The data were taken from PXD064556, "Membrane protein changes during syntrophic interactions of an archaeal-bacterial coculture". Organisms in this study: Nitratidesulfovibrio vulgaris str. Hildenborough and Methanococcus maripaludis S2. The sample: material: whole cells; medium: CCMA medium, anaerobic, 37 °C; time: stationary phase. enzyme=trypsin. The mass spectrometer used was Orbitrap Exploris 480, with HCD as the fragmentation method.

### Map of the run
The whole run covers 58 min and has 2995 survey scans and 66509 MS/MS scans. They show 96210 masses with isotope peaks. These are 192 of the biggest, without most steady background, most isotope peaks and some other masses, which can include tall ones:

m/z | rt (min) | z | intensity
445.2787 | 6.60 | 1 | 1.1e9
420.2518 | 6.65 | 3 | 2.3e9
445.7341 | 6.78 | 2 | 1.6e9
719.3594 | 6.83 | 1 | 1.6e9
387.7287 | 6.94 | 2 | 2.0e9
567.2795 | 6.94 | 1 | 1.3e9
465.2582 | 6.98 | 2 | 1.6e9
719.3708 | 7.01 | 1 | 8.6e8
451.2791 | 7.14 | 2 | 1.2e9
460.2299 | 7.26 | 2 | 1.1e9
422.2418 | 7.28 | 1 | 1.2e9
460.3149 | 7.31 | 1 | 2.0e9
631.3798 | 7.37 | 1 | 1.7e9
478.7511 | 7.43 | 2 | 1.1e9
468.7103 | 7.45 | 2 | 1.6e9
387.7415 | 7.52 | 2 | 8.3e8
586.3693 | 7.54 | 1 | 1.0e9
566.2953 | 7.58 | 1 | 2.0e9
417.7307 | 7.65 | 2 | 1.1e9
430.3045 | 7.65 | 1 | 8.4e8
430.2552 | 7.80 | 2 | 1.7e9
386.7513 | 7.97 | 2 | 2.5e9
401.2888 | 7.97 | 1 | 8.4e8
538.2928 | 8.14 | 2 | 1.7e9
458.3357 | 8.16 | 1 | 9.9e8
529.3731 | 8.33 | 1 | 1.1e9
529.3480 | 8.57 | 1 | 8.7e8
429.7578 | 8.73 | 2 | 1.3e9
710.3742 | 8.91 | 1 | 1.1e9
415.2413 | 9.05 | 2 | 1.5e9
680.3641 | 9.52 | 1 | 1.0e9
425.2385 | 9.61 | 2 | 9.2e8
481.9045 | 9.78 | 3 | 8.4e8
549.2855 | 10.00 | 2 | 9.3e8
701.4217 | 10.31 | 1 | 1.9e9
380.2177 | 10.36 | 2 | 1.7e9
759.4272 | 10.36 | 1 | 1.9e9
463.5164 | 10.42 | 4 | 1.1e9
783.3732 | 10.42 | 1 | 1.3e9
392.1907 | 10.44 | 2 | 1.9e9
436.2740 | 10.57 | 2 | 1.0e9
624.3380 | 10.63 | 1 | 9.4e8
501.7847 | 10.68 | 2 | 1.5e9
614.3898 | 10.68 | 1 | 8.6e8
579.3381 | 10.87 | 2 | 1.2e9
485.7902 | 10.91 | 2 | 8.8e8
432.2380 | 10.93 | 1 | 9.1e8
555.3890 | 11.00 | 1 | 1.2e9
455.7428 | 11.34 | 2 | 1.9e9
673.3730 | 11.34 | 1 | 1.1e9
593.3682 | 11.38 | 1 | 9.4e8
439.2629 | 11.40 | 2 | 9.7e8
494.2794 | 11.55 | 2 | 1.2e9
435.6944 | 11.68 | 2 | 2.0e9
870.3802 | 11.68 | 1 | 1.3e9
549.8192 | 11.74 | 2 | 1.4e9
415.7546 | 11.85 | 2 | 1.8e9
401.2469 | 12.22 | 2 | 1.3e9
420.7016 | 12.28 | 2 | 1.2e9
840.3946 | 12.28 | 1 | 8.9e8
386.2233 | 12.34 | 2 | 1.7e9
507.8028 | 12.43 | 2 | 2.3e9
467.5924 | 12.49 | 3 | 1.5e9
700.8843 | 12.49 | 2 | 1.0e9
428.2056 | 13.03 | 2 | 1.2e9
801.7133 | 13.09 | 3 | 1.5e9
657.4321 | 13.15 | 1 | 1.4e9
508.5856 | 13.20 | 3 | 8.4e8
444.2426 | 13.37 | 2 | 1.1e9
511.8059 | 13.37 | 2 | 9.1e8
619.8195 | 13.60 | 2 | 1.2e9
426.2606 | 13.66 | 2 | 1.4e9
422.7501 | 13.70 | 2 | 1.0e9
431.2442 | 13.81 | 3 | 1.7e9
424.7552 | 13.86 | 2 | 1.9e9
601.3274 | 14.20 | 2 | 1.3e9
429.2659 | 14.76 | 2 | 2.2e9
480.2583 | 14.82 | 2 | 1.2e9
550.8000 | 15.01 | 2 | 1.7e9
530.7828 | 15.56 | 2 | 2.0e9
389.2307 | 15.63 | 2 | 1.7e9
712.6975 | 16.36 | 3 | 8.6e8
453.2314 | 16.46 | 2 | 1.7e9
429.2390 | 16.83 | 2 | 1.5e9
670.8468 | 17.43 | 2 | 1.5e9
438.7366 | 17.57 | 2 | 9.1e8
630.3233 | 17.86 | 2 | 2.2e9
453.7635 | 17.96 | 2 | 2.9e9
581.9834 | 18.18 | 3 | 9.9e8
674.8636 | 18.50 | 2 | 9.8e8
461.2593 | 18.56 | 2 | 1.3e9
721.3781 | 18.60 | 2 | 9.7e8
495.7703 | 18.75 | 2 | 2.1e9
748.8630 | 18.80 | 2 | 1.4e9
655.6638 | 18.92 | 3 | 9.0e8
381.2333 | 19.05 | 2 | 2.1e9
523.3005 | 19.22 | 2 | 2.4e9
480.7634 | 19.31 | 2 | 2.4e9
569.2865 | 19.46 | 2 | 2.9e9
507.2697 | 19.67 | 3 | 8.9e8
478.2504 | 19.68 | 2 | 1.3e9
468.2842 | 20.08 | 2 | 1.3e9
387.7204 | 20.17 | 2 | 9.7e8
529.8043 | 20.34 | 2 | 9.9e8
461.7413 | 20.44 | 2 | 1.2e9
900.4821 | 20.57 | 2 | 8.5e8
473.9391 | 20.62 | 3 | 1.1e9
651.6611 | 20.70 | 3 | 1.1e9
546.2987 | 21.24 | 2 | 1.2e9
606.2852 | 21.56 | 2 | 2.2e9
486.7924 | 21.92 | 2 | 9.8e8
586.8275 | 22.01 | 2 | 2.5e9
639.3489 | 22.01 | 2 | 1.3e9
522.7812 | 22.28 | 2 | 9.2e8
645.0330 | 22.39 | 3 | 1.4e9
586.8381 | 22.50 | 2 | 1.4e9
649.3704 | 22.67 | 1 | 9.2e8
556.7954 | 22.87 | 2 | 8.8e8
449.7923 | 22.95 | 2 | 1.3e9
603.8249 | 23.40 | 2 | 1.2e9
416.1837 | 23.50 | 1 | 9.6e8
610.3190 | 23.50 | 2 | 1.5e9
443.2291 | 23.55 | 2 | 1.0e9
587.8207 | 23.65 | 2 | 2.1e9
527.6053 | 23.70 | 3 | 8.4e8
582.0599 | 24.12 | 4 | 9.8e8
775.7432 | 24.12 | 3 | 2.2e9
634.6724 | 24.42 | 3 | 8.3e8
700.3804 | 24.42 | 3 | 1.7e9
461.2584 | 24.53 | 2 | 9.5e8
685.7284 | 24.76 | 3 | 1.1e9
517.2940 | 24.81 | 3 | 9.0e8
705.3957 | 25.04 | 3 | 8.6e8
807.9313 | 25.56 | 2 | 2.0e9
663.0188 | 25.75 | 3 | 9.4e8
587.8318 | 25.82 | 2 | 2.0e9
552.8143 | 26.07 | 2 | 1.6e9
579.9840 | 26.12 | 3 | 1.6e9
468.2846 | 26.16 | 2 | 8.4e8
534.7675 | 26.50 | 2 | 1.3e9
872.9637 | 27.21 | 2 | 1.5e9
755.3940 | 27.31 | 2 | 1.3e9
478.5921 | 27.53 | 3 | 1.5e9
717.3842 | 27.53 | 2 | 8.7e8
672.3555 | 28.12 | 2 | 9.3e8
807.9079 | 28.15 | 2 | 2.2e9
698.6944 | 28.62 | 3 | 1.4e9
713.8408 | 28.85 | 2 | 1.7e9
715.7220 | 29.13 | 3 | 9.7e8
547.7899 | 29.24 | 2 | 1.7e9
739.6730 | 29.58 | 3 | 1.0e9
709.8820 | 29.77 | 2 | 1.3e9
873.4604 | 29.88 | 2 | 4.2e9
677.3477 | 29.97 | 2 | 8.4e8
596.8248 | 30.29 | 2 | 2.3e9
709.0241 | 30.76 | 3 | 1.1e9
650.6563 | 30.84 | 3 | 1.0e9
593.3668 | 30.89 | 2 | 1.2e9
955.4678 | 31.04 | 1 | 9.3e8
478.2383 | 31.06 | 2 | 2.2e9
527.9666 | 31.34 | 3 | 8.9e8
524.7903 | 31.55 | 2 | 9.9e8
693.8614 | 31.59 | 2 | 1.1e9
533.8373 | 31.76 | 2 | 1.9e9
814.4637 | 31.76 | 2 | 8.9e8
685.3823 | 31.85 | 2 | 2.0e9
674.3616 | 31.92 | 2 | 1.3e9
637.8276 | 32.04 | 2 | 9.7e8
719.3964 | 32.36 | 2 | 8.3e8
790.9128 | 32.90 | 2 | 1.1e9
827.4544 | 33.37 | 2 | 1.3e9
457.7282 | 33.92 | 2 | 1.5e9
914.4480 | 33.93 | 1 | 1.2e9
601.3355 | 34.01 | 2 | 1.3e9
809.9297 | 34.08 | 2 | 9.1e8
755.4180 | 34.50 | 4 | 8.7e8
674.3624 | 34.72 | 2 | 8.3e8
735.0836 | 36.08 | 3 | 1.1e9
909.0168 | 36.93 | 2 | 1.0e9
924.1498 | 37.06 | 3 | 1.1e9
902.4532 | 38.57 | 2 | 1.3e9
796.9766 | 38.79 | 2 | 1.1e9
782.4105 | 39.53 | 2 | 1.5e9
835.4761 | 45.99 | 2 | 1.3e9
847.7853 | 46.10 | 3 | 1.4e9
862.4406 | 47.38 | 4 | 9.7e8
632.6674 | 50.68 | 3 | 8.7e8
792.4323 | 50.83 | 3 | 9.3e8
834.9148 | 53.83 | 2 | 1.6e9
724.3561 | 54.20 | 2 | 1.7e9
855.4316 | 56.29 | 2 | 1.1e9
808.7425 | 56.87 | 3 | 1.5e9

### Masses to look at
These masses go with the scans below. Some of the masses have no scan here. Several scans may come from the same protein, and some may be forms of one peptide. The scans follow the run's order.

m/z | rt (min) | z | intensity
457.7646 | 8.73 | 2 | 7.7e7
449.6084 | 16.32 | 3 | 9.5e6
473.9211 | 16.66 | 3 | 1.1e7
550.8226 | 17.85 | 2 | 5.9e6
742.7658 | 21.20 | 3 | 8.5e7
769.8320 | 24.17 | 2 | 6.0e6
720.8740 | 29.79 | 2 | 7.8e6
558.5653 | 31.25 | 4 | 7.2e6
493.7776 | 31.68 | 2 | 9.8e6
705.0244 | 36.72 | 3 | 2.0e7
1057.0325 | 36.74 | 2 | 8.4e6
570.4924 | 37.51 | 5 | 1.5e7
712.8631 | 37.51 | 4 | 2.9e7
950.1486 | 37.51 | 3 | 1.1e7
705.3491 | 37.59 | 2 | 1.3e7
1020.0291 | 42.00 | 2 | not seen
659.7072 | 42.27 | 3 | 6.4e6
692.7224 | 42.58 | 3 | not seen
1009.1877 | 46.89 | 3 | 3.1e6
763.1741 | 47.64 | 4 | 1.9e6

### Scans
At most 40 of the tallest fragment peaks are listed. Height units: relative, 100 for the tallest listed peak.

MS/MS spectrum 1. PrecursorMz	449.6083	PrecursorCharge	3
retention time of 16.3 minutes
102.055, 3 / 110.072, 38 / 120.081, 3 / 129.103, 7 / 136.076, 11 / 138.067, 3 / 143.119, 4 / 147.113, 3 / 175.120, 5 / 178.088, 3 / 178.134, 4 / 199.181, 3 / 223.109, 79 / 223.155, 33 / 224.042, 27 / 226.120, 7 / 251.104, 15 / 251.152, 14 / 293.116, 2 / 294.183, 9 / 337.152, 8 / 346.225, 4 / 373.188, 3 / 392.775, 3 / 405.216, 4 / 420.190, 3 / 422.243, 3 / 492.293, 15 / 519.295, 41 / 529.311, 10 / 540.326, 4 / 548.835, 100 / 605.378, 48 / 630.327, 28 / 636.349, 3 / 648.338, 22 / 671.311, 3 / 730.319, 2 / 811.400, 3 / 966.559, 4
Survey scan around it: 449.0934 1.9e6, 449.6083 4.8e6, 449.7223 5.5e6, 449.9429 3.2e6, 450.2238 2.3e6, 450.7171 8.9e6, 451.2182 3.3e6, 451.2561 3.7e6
Peak identities: 175.120 [y1]; 529.311 [y5]; 492.293 [y9++]; 548.835 [y10++]; 605.378 [y11++]; 251.152 [b2]; 966.559 [y9-NH3]; 540.326 [y10-NH3++]; 346.225 [b3-H2O]; 223.155 [a2]; 110.072 [Imm-H]
Suggested sequence: HILGLQRPLSGR - 0.90
From: ABC transporter, ATP-binding protein (DVU_1245, Q72CN8, Nitratidesulfovibrio vulgaris)
Probably co-isolated: SYEPQFK (2+, m/z 449.72): 147.113 [y1]; 251.104 [b2]; 294.183 [y2]; 422.243 [y3]; 519.295 [y4]; 648.338 [y5]; 811.400 [y6]

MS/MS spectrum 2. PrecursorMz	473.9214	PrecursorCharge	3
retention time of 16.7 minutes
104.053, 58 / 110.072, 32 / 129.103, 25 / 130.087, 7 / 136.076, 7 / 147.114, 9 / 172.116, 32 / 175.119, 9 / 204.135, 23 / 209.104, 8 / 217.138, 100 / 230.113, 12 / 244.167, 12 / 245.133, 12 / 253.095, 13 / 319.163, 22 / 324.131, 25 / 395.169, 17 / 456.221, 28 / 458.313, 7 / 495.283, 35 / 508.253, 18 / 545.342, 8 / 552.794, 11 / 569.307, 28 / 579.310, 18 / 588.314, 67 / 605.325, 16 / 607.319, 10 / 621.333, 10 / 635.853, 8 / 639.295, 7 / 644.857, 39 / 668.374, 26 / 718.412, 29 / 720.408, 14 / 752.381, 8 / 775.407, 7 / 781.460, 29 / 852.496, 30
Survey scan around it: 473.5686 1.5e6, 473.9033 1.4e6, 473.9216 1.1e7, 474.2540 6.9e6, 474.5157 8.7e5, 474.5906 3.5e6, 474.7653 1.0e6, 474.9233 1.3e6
Peak identities: 147.114 [y1]; 204.135 [y2]; 319.163 [y3]; 456.221 [y4]; 569.307 [y5]; 668.374 [y6]; 781.460 [y7]; 852.496 [y8]; 495.283 [y9++]; 552.794 [y10++]; 588.314 [y11++]; 644.857 [y12++]; 245.133 [b2]; 639.295 [b6]; 752.381 [b7]; 129.103 [y1-H2O]; 130.087 [y1-NH3]; 579.310 [y11-H2O++]; 635.853 [y12-H2O++]; 217.138 [a2]; 209.104 [HA internal]; 253.095 [DH internal]; 324.131 [ADH internal]; 395.169 [ADHA internal]; 104.053 [Imm-M]; 110.072 [Imm-H]
Suggested sequence: MIADHALVLHDGK - 0.99
From: ABC transporter, ATP-binding protein (DVU_1245, Q72CN8, Nitratidesulfovibrio vulgaris)

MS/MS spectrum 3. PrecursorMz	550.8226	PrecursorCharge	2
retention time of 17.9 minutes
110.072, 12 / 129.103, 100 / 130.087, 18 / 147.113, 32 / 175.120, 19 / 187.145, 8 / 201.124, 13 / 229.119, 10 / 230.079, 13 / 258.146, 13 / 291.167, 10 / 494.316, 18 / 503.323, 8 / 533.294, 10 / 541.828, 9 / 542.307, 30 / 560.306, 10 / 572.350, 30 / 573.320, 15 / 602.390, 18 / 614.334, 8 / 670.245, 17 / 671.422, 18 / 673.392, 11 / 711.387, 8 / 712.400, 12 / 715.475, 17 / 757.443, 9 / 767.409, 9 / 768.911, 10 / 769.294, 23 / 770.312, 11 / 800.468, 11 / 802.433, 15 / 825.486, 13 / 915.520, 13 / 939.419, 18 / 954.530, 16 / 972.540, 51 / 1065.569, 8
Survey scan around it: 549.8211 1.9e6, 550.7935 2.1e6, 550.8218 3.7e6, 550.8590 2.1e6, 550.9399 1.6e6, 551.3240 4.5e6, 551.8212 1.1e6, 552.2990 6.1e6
Peak identities: 147.113 [y1]; 560.306 [y5]; 673.392 [y6]; 802.433 [y7]; 915.520 [y8]; 972.540 [y9]; 712.400 [b7]; 825.486 [b8]; 954.530 [b9]; 129.103 [y1-H2O]; 130.087 [y1-NH3]; 258.146 [y2-H2O]; 542.307 [precursor-NH3++]
Suggested sequence: KGLEINGLEK - 0.99
From: Phosphomevalonate dehydratase large subunit (MMP1663, Q6LWP6, Methanococcus maripaludis)

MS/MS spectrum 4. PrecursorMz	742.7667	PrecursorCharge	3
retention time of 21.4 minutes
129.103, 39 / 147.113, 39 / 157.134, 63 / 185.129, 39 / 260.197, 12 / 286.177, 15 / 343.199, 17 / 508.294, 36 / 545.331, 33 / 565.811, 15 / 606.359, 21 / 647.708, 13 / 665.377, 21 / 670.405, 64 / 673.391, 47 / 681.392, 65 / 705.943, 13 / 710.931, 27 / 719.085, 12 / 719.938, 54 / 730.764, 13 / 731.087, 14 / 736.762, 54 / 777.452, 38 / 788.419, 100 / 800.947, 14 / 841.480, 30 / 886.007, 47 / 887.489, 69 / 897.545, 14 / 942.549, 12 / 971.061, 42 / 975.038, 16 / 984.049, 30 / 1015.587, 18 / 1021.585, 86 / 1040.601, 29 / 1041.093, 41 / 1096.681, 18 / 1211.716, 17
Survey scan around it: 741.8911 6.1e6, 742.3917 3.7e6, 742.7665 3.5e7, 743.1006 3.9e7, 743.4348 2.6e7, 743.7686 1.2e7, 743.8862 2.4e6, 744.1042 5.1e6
Peak identities: 147.113 [y1]; 260.197 [y2]; 1021.585 [y18++]; 681.392 [y18+++]; 719.085 [y19+++]; 185.129 [b2]; 984.049 [b18++]; 1040.601 [b19++]; 129.103 [y1-H2O]; 897.545 [y8-H2O]; 975.038 [b18-H2O++]; 157.134 [a2]; 736.762 [precursor-H2O+++]; 1041.093 [b19++ M+1]
Suggested sequence: AIQELGNESKKINEVTVLIK - 0.25 or KQISDLK(ac)EGDIIRDIVTIK - 0.15 or K(ac)QISDLKEGDIIRDIVTIK - 0.10

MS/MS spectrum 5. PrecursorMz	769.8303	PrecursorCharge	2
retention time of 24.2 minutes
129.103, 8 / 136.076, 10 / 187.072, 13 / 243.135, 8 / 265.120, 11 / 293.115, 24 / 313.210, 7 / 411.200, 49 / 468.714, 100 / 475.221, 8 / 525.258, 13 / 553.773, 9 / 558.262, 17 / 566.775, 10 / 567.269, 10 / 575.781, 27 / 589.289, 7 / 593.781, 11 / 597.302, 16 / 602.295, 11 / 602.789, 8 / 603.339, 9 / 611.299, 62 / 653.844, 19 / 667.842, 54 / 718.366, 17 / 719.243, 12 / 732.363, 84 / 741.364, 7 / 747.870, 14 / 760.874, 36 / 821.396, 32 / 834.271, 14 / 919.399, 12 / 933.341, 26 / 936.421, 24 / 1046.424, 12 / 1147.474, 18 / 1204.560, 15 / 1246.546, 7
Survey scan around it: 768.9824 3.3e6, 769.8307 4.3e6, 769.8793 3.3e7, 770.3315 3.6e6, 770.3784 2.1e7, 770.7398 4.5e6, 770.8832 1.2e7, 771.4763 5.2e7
Peak identities: none
Suggested sequence: none found

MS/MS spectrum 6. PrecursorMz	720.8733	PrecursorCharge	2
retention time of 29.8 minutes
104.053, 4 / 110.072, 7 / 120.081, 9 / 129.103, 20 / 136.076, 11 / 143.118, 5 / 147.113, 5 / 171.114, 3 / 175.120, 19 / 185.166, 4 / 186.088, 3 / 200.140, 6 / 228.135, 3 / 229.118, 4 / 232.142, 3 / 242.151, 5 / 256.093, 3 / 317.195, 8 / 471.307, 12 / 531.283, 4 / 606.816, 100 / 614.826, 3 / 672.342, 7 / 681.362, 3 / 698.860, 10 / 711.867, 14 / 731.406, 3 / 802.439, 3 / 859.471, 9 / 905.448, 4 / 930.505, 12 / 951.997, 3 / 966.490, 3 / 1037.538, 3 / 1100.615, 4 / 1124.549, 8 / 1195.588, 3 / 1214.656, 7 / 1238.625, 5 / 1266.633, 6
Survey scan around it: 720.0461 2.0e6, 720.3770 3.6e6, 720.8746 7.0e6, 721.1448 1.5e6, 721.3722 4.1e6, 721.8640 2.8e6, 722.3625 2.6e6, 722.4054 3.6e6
Peak identities: none
Suggested sequence: unidentified

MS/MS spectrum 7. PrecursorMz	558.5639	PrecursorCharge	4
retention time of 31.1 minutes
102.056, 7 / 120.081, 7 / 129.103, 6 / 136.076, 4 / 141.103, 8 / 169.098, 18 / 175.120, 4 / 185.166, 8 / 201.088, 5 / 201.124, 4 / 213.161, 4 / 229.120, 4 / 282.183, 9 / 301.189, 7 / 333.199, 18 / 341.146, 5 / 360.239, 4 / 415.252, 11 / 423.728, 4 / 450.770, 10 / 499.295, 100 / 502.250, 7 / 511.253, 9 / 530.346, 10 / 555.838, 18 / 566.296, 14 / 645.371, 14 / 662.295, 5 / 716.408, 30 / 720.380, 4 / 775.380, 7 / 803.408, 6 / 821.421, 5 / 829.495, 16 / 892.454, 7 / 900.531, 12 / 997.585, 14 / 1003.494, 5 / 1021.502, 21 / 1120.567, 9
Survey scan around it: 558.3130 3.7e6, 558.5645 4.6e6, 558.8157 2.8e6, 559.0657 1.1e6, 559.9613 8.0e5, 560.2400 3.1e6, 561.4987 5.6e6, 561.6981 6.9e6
Peak identities: none
Suggested sequence: no reliable match

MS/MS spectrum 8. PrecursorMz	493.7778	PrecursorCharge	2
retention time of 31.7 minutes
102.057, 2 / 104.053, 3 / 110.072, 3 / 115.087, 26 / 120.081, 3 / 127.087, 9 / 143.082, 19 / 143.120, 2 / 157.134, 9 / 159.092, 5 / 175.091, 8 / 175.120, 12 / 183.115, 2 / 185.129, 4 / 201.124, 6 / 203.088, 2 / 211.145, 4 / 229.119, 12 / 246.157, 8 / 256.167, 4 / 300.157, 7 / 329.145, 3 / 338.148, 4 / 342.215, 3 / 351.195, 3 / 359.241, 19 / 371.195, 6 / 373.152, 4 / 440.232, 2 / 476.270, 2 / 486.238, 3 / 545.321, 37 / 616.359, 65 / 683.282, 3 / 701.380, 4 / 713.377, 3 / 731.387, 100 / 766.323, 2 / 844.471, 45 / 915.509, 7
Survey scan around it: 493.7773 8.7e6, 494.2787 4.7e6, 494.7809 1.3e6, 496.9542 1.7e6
Peak identities: 175.120 [y1]; 246.157 [y2]; 359.241 [y3]; 545.321 [y4]; 616.359 [y5]; 731.387 [y6]; 844.471 [y7]; 915.509 [y8]; 143.082 [b2]; 256.167 [b3]; 371.195 [b4]; 342.215 [y3-NH3]; 713.377 [y6-H2O]; 115.087 [a2]; 157.134 [AL-CO internal]; 185.129 [AL internal]; 201.124 [LD-CO internal]; 229.119 [LD internal]; 300.157 [ALD internal]; 373.152 [DAW internal]; 486.238 [LDAW internal]; 159.092 [Imm-W]
Suggested sequence: AALDAWLAR - 0.99
From: ABC transporter, ATP-binding protein (DVU_1245, Q72CN8, Nitratidesulfovibrio vulgaris)

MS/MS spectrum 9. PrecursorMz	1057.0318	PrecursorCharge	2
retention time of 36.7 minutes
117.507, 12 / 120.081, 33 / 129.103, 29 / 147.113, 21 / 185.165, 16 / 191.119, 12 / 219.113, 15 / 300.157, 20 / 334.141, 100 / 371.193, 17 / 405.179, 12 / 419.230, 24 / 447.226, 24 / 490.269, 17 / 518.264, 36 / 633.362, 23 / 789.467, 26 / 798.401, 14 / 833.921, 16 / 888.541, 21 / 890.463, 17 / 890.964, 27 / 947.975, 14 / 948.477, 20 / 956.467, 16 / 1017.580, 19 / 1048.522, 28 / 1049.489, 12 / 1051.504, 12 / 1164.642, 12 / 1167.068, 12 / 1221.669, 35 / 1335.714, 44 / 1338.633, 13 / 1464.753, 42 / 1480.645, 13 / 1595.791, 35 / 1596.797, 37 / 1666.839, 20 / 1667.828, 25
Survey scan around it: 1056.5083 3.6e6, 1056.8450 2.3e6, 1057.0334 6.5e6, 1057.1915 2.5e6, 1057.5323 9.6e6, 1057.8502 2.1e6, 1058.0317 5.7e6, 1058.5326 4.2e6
Peak identities: 147.113 [y1]; 633.362 [y5]; 789.467 [y6]; 888.541 [y7]; 1017.580 [y8]; 1164.642 [y9]; 1221.669 [y10]; 1335.714 [y11]; 1464.753 [y12]; 1595.791 [y13]; 798.401 [y13++]; 1666.839 [y14]; 833.921 [y14++]; 890.463 [y15++]; 947.975 [y16++]; 219.113 [b2]; 334.141 [b3]; 447.226 [b4]; 518.264 [b5]; 129.103 [y1-H2O]; 191.119 [a2]; 419.230 [a4]; 490.269 [a5]; 1048.522 [precursor-NH3++]; 300.157 [ADL internal]; 371.193 [ADLA internal]; 120.081 [Imm-F]; 890.964 [y15++ M+1]; 948.477 [y16++ M+1]; 1596.797 [y13 M+1]; 1667.828 [y14 M+1]
Suggested sequence: FADLAMENGFEVRPEFLK - 0.99
From: TPR domain protein (DVU_3272, Q726A1, Nitratidesulfovibrio vulgaris)

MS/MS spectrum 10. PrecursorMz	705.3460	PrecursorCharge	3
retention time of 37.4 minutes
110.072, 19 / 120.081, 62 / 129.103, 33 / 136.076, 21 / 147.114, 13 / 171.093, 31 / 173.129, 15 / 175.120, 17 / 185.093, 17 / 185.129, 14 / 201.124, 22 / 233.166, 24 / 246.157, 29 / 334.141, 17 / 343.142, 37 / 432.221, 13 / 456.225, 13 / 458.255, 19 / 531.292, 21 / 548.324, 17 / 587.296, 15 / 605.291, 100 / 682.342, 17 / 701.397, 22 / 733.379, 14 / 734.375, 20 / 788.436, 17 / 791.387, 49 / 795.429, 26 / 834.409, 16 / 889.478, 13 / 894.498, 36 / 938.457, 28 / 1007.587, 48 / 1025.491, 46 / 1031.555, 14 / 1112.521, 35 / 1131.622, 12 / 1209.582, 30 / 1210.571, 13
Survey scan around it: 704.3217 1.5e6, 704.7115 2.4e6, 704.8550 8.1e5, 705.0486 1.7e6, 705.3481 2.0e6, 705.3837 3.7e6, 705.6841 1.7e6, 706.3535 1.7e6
Peak identities: 147.114 [y1]; 733.379 [y12++]; 834.409 [y14++]; 334.141 [b3]; 129.103 [y1-H2O]; 120.081 [Imm-F]
Suggested sequence: FADLAMEN(deam)GFEVRPEFLK - 0.40
From: TPR domain protein (DVU_3272, Q726A1, Nitratidesulfovibrio vulgaris), if the peptide is right

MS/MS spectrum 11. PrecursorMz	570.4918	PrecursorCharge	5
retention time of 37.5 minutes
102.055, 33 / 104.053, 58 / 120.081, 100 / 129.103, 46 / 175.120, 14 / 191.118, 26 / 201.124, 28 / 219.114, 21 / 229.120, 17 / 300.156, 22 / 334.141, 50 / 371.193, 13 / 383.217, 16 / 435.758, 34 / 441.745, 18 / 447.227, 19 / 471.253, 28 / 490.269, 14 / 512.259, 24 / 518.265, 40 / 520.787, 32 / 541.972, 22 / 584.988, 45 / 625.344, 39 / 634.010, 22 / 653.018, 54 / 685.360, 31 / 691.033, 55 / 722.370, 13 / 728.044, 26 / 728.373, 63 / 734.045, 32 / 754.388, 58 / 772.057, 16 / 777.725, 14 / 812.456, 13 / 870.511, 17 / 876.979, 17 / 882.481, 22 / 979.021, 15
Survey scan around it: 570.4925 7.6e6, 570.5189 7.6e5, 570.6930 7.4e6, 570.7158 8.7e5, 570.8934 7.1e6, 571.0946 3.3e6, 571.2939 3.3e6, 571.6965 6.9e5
Relative to scan 9, this peptide measures about 735.37 Da heavier. Recurring here: scan 9's b2, b3, b4 and b5. Moved by the same mass: scan 9's y1 to 882.481 (y7 here).
Peak identities: 175.120 [y1]; 383.217 [y3]; 512.259 [y4]; 625.344 [y5]; 754.388 [y6]; 882.481 [y7]; 441.745 [y7++]; 812.456 [y13++]; 541.972 [y13+++]; 876.979 [y14++]; 584.988 [y14+++]; 634.010 [y15+++]; 979.021 [y16++]; 653.018 [y16+++]; 691.033 [y17+++]; 734.045 [y18+++]; 777.725 [y19+++]; 219.114 [b2]; 334.141 [b3]; 447.227 [b4]; 518.265 [b5]; 191.118 [a2]; 490.269 [a5]; 201.124 [DL-CO internal]; 229.120 [DL internal]; 300.156 [ADL internal]; 371.193 [ADLA internal]; 102.055 [Imm-E]; 104.053 [Imm-M]; 120.081 [Imm-F]
Suggested sequence: FADLAMENGFEVRPEFLKELEAHR - 0.99
From: TPR domain protein (DVU_3272, Q726A1, Nitratidesulfovibrio vulgaris)

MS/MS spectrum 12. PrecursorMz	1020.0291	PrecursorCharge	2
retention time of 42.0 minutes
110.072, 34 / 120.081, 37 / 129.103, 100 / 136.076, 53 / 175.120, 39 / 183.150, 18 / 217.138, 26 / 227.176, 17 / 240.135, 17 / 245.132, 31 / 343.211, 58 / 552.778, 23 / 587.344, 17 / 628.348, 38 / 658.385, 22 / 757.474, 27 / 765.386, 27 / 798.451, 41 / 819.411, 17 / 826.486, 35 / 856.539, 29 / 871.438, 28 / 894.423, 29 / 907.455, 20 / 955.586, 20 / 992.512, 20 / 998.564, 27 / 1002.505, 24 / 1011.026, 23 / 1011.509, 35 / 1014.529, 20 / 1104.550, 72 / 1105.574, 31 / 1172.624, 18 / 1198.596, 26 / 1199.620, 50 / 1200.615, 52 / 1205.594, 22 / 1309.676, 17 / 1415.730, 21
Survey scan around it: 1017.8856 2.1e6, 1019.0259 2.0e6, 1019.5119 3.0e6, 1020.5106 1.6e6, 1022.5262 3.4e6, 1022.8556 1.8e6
Peak identities: none
Suggested sequence: no reliable match

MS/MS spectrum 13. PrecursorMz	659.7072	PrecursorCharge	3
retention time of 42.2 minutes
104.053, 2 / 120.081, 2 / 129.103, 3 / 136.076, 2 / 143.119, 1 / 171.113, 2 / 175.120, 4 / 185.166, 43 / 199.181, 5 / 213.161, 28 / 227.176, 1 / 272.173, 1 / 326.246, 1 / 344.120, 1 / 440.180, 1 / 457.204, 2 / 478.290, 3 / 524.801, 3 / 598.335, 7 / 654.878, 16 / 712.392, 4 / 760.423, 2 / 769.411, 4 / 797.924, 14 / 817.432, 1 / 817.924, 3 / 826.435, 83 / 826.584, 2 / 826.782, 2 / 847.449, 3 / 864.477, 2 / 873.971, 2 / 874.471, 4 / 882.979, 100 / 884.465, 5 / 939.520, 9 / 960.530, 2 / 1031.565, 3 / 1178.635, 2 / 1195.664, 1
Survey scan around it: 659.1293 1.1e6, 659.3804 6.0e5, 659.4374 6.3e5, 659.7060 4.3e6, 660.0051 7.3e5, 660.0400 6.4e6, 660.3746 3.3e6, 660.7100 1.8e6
Peak identities: 175.120 [y1]; 478.290 [y3]; 864.477 [y7]; 524.801 [y9++]; 1195.664 [y10]; 598.335 [y10++]; 654.878 [y11++]; 712.392 [y12++]; 769.411 [y13++]; 797.924 [y14++]; 826.435 [y15++]; 882.979 [y16++]; 939.520 [y17++]; 213.161 [b2]; 326.246 [b3]; 847.449 [y7-NH3]; 960.530 [y8-NH3]; 1031.565 [y9-NH3]; 1178.635 [y10-NH3]; 817.432 [y15-H2O++]; 817.924 [y15-NH3++]; 873.971 [y16-H2O++]; 874.471 [y16-NH3++]; 185.166 [a2]; 143.119 [LG-CO internal]; 171.113 [LG internal]; 199.181 [LL-CO internal]; 227.176 [LL internal]; 344.120 [GGND internal]; 120.081 [Imm-F]
Suggested sequence: VLLGGNDLFALSGIEFRR - 0.99
From: ABC transporter, ATP-binding protein (DVU_1245, Q72CN8, Nitratidesulfovibrio vulgaris)

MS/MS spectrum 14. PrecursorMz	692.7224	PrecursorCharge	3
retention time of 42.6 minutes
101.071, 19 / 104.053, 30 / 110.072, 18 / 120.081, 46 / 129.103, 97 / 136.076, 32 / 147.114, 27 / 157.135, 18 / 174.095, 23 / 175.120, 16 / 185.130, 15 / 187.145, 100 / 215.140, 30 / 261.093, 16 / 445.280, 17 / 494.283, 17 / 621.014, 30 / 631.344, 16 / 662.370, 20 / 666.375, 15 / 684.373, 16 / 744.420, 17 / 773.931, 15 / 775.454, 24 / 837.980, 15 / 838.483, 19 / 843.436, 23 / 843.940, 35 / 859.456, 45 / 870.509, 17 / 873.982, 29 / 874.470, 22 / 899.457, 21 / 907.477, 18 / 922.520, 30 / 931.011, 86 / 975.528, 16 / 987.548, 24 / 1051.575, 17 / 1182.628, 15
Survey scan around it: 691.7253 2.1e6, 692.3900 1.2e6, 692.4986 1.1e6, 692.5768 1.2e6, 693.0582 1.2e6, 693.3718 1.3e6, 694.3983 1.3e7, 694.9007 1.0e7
Peak identities: 147.114 [y1]; 445.280 [y4]; 631.344 [y6]; 859.456 [y8]; 987.548 [y9]; 494.283 [y9++]; 773.931 [y14++]; 837.980 [y15++]; 931.011 [y17++]; 621.014 [y17+++]; 215.140 [b2]; 975.528 [b9]; 129.103 [y1-H2O]; 187.145 [a2]; 157.135 [LA-CO internal]; 185.130 [LA internal]; 101.071 [Imm-Q]; 120.081 [Imm-F]; 838.483 [y15++ M+1]
Suggested sequence: TIGEKGLEFLKDLADQGLK isolated at M+1 - 0.99
From: Phosphomevalonate dehydratase large subunit (MMP1663, Q6LWP6, Methanococcus maripaludis)

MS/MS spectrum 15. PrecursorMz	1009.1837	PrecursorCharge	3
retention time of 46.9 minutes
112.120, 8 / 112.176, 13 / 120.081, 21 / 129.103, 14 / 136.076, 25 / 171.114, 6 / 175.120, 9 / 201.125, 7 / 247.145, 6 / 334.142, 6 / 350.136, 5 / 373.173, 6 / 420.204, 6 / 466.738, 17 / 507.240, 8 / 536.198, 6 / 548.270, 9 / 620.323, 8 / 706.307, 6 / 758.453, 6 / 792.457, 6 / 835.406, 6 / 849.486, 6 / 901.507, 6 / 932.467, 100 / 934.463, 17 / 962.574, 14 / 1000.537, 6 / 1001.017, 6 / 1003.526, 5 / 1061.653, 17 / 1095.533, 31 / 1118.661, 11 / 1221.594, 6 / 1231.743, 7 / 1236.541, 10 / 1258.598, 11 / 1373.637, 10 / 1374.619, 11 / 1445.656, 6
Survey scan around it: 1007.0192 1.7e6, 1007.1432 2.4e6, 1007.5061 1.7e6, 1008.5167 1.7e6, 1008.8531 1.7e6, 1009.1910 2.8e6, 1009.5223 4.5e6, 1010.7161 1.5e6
Peak identities: 175.120 [y1]; 420.204 [y4]; 507.240 [y5]; 620.323 [y6]; 835.406 [y8]; 932.467 [y9]; 466.738 [y9++]; 1095.533 [y10]; 548.270 [y10++]; 1258.598 [y11]; 1373.637 [y12]; 792.457 [b7]; 849.486 [b8]; 962.574 [b9]; 1061.653 [b10]; 1118.661 [b11]; 1231.743 [b12]; 201.125 [a2]; 171.114 [LG internal]; 334.142 [DFA internal]; 350.136 [SDF internal]; 373.173 [GLSD internal]; 120.081 [Imm-F]; 136.076 [Imm-Y]
Suggested sequence: EVVLHTLGLVGLSDFADYYPSQLSGGMR isolated at M+1 - 0.99
From: ABC transporter, ATP-binding protein (DVU_1245, Q72CN8, Nitratidesulfovibrio vulgaris)

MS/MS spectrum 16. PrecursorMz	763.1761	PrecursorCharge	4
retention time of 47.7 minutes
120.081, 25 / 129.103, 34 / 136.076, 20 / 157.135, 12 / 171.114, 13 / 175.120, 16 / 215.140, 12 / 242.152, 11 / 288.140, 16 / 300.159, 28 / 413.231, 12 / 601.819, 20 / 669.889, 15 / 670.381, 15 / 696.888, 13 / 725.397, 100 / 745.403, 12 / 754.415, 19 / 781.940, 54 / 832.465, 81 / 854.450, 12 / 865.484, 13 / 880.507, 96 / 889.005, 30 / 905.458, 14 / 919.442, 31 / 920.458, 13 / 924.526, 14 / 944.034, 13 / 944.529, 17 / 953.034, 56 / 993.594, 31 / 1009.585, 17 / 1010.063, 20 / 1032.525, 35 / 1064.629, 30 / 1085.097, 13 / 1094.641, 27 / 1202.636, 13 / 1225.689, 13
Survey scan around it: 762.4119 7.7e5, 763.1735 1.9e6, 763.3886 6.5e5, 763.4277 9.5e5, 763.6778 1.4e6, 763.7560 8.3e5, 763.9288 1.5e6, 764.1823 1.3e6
Peak identities: 175.120 [y1]; 413.231 [y3]; 880.507 [y7]; 993.594 [y8]; 1064.629 [y9]; 696.888 [y12++]; 725.397 [y13++]; 781.940 [y14++]; 832.465 [y15++]; 889.005 [y16++]; 924.526 [y17++]; 953.034 [y18++]; 1009.585 [y19++]; 288.140 [b3]; 919.442 [b9]; 1032.525 [b10]; 1202.636 [b12]; 944.034 [y18-H2O++]; 944.529 [y18-NH3++]; 171.114 [LG internal]; 215.140 [LT internal]; 242.152 [GAL internal]; 120.081 [Imm-F]
Suggested sequence: MGVLFQDGALLGALTLGDNVALPLKEHTR - 0.99
From: ABC transporter, ATP-binding protein (DVU_1245, Q72CN8, Nitratidesulfovibrio vulgaris)

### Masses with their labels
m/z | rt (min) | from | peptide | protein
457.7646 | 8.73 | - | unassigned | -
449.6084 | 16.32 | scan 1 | HILGLQRPLSGR | ABC transporter, ATP-binding protein (Q72CN8)
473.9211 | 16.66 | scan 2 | MIADHALVLHDGK | ABC transporter, ATP-binding protein (Q72CN8)
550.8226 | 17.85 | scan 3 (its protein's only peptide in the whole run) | KGLEINGLEK | Phosphomevalonate dehydratase large subunit (Q6LWP6) (rests on one peptide)
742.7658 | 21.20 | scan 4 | AIQELGNESKKINEVTVLIK (only a guess) | -
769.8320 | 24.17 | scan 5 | unassigned | -
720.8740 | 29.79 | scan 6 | unassigned | -
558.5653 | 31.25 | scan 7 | unassigned | -
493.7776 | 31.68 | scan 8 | AALDAWLAR | ABC transporter, ATP-binding protein (Q72CN8)
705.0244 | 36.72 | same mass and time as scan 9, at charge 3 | FADLAMENGFEVRPEFLK | TPR domain protein (Q726A1)
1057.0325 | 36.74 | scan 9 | FADLAMENGFEVRPEFLK | TPR domain protein (Q726A1)
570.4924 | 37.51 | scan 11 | FADLAMENGFEVRPEFLKELEAHR | TPR domain protein (Q726A1)
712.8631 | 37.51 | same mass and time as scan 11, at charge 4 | FADLAMENGFEVRPEFLKELEAHR | TPR domain protein (Q726A1)
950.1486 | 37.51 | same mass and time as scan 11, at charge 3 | FADLAMENGFEVRPEFLKELEAHR | TPR domain protein (Q726A1)
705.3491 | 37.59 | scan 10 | FADLAMEN(deam)GFEVRPEFLK (only a guess) | TPR domain protein (Q726A1), if the peptide is right
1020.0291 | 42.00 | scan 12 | unassigned | -
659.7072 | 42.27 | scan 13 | VLLGGNDLFALSGIEFRR | ABC transporter, ATP-binding protein (Q72CN8)
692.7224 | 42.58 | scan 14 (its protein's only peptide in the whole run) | TIGEKGLEFLKDLADQGLK isolated at M+1 | Phosphomevalonate dehydratase large subunit (Q6LWP6) (rests on one peptide)
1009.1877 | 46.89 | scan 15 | EVVLHTLGLVGLSDFADYYPSQLSGGMR isolated at M+1 | ABC transporter, ATP-binding protein (Q72CN8)
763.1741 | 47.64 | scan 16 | MGVLFQDGALLGALTLGDNVALPLKEHTR | ABC transporter, ATP-binding protein (Q72CN8)

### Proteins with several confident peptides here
- Scans 1, 2, 8, 13, 15 and 16: 6 peptides of ABC transporter, ATP-binding protein (DVU_1245, Q72CN8, Nitratidesulfovibrio vulgaris). These scans cover residues 54-83, 88-116, 124-151, 212-224 and 266-274 of its 274 residues.
- Scans 3 and 14: 2 peptides of Phosphomevalonate dehydratase large subunit (MMP1663, Q6LWP6, Methanococcus maripaludis). These scans cover residues 53-71 and 258-267 of its 401 residues.
- Scans 9 and 11: 2 peptides of TPR domain protein (DVU_3272, Q726A1, Nitratidesulfovibrio vulgaris). These scans cover residues 184-207 of its 207 residues. Scan 10 may belong here too.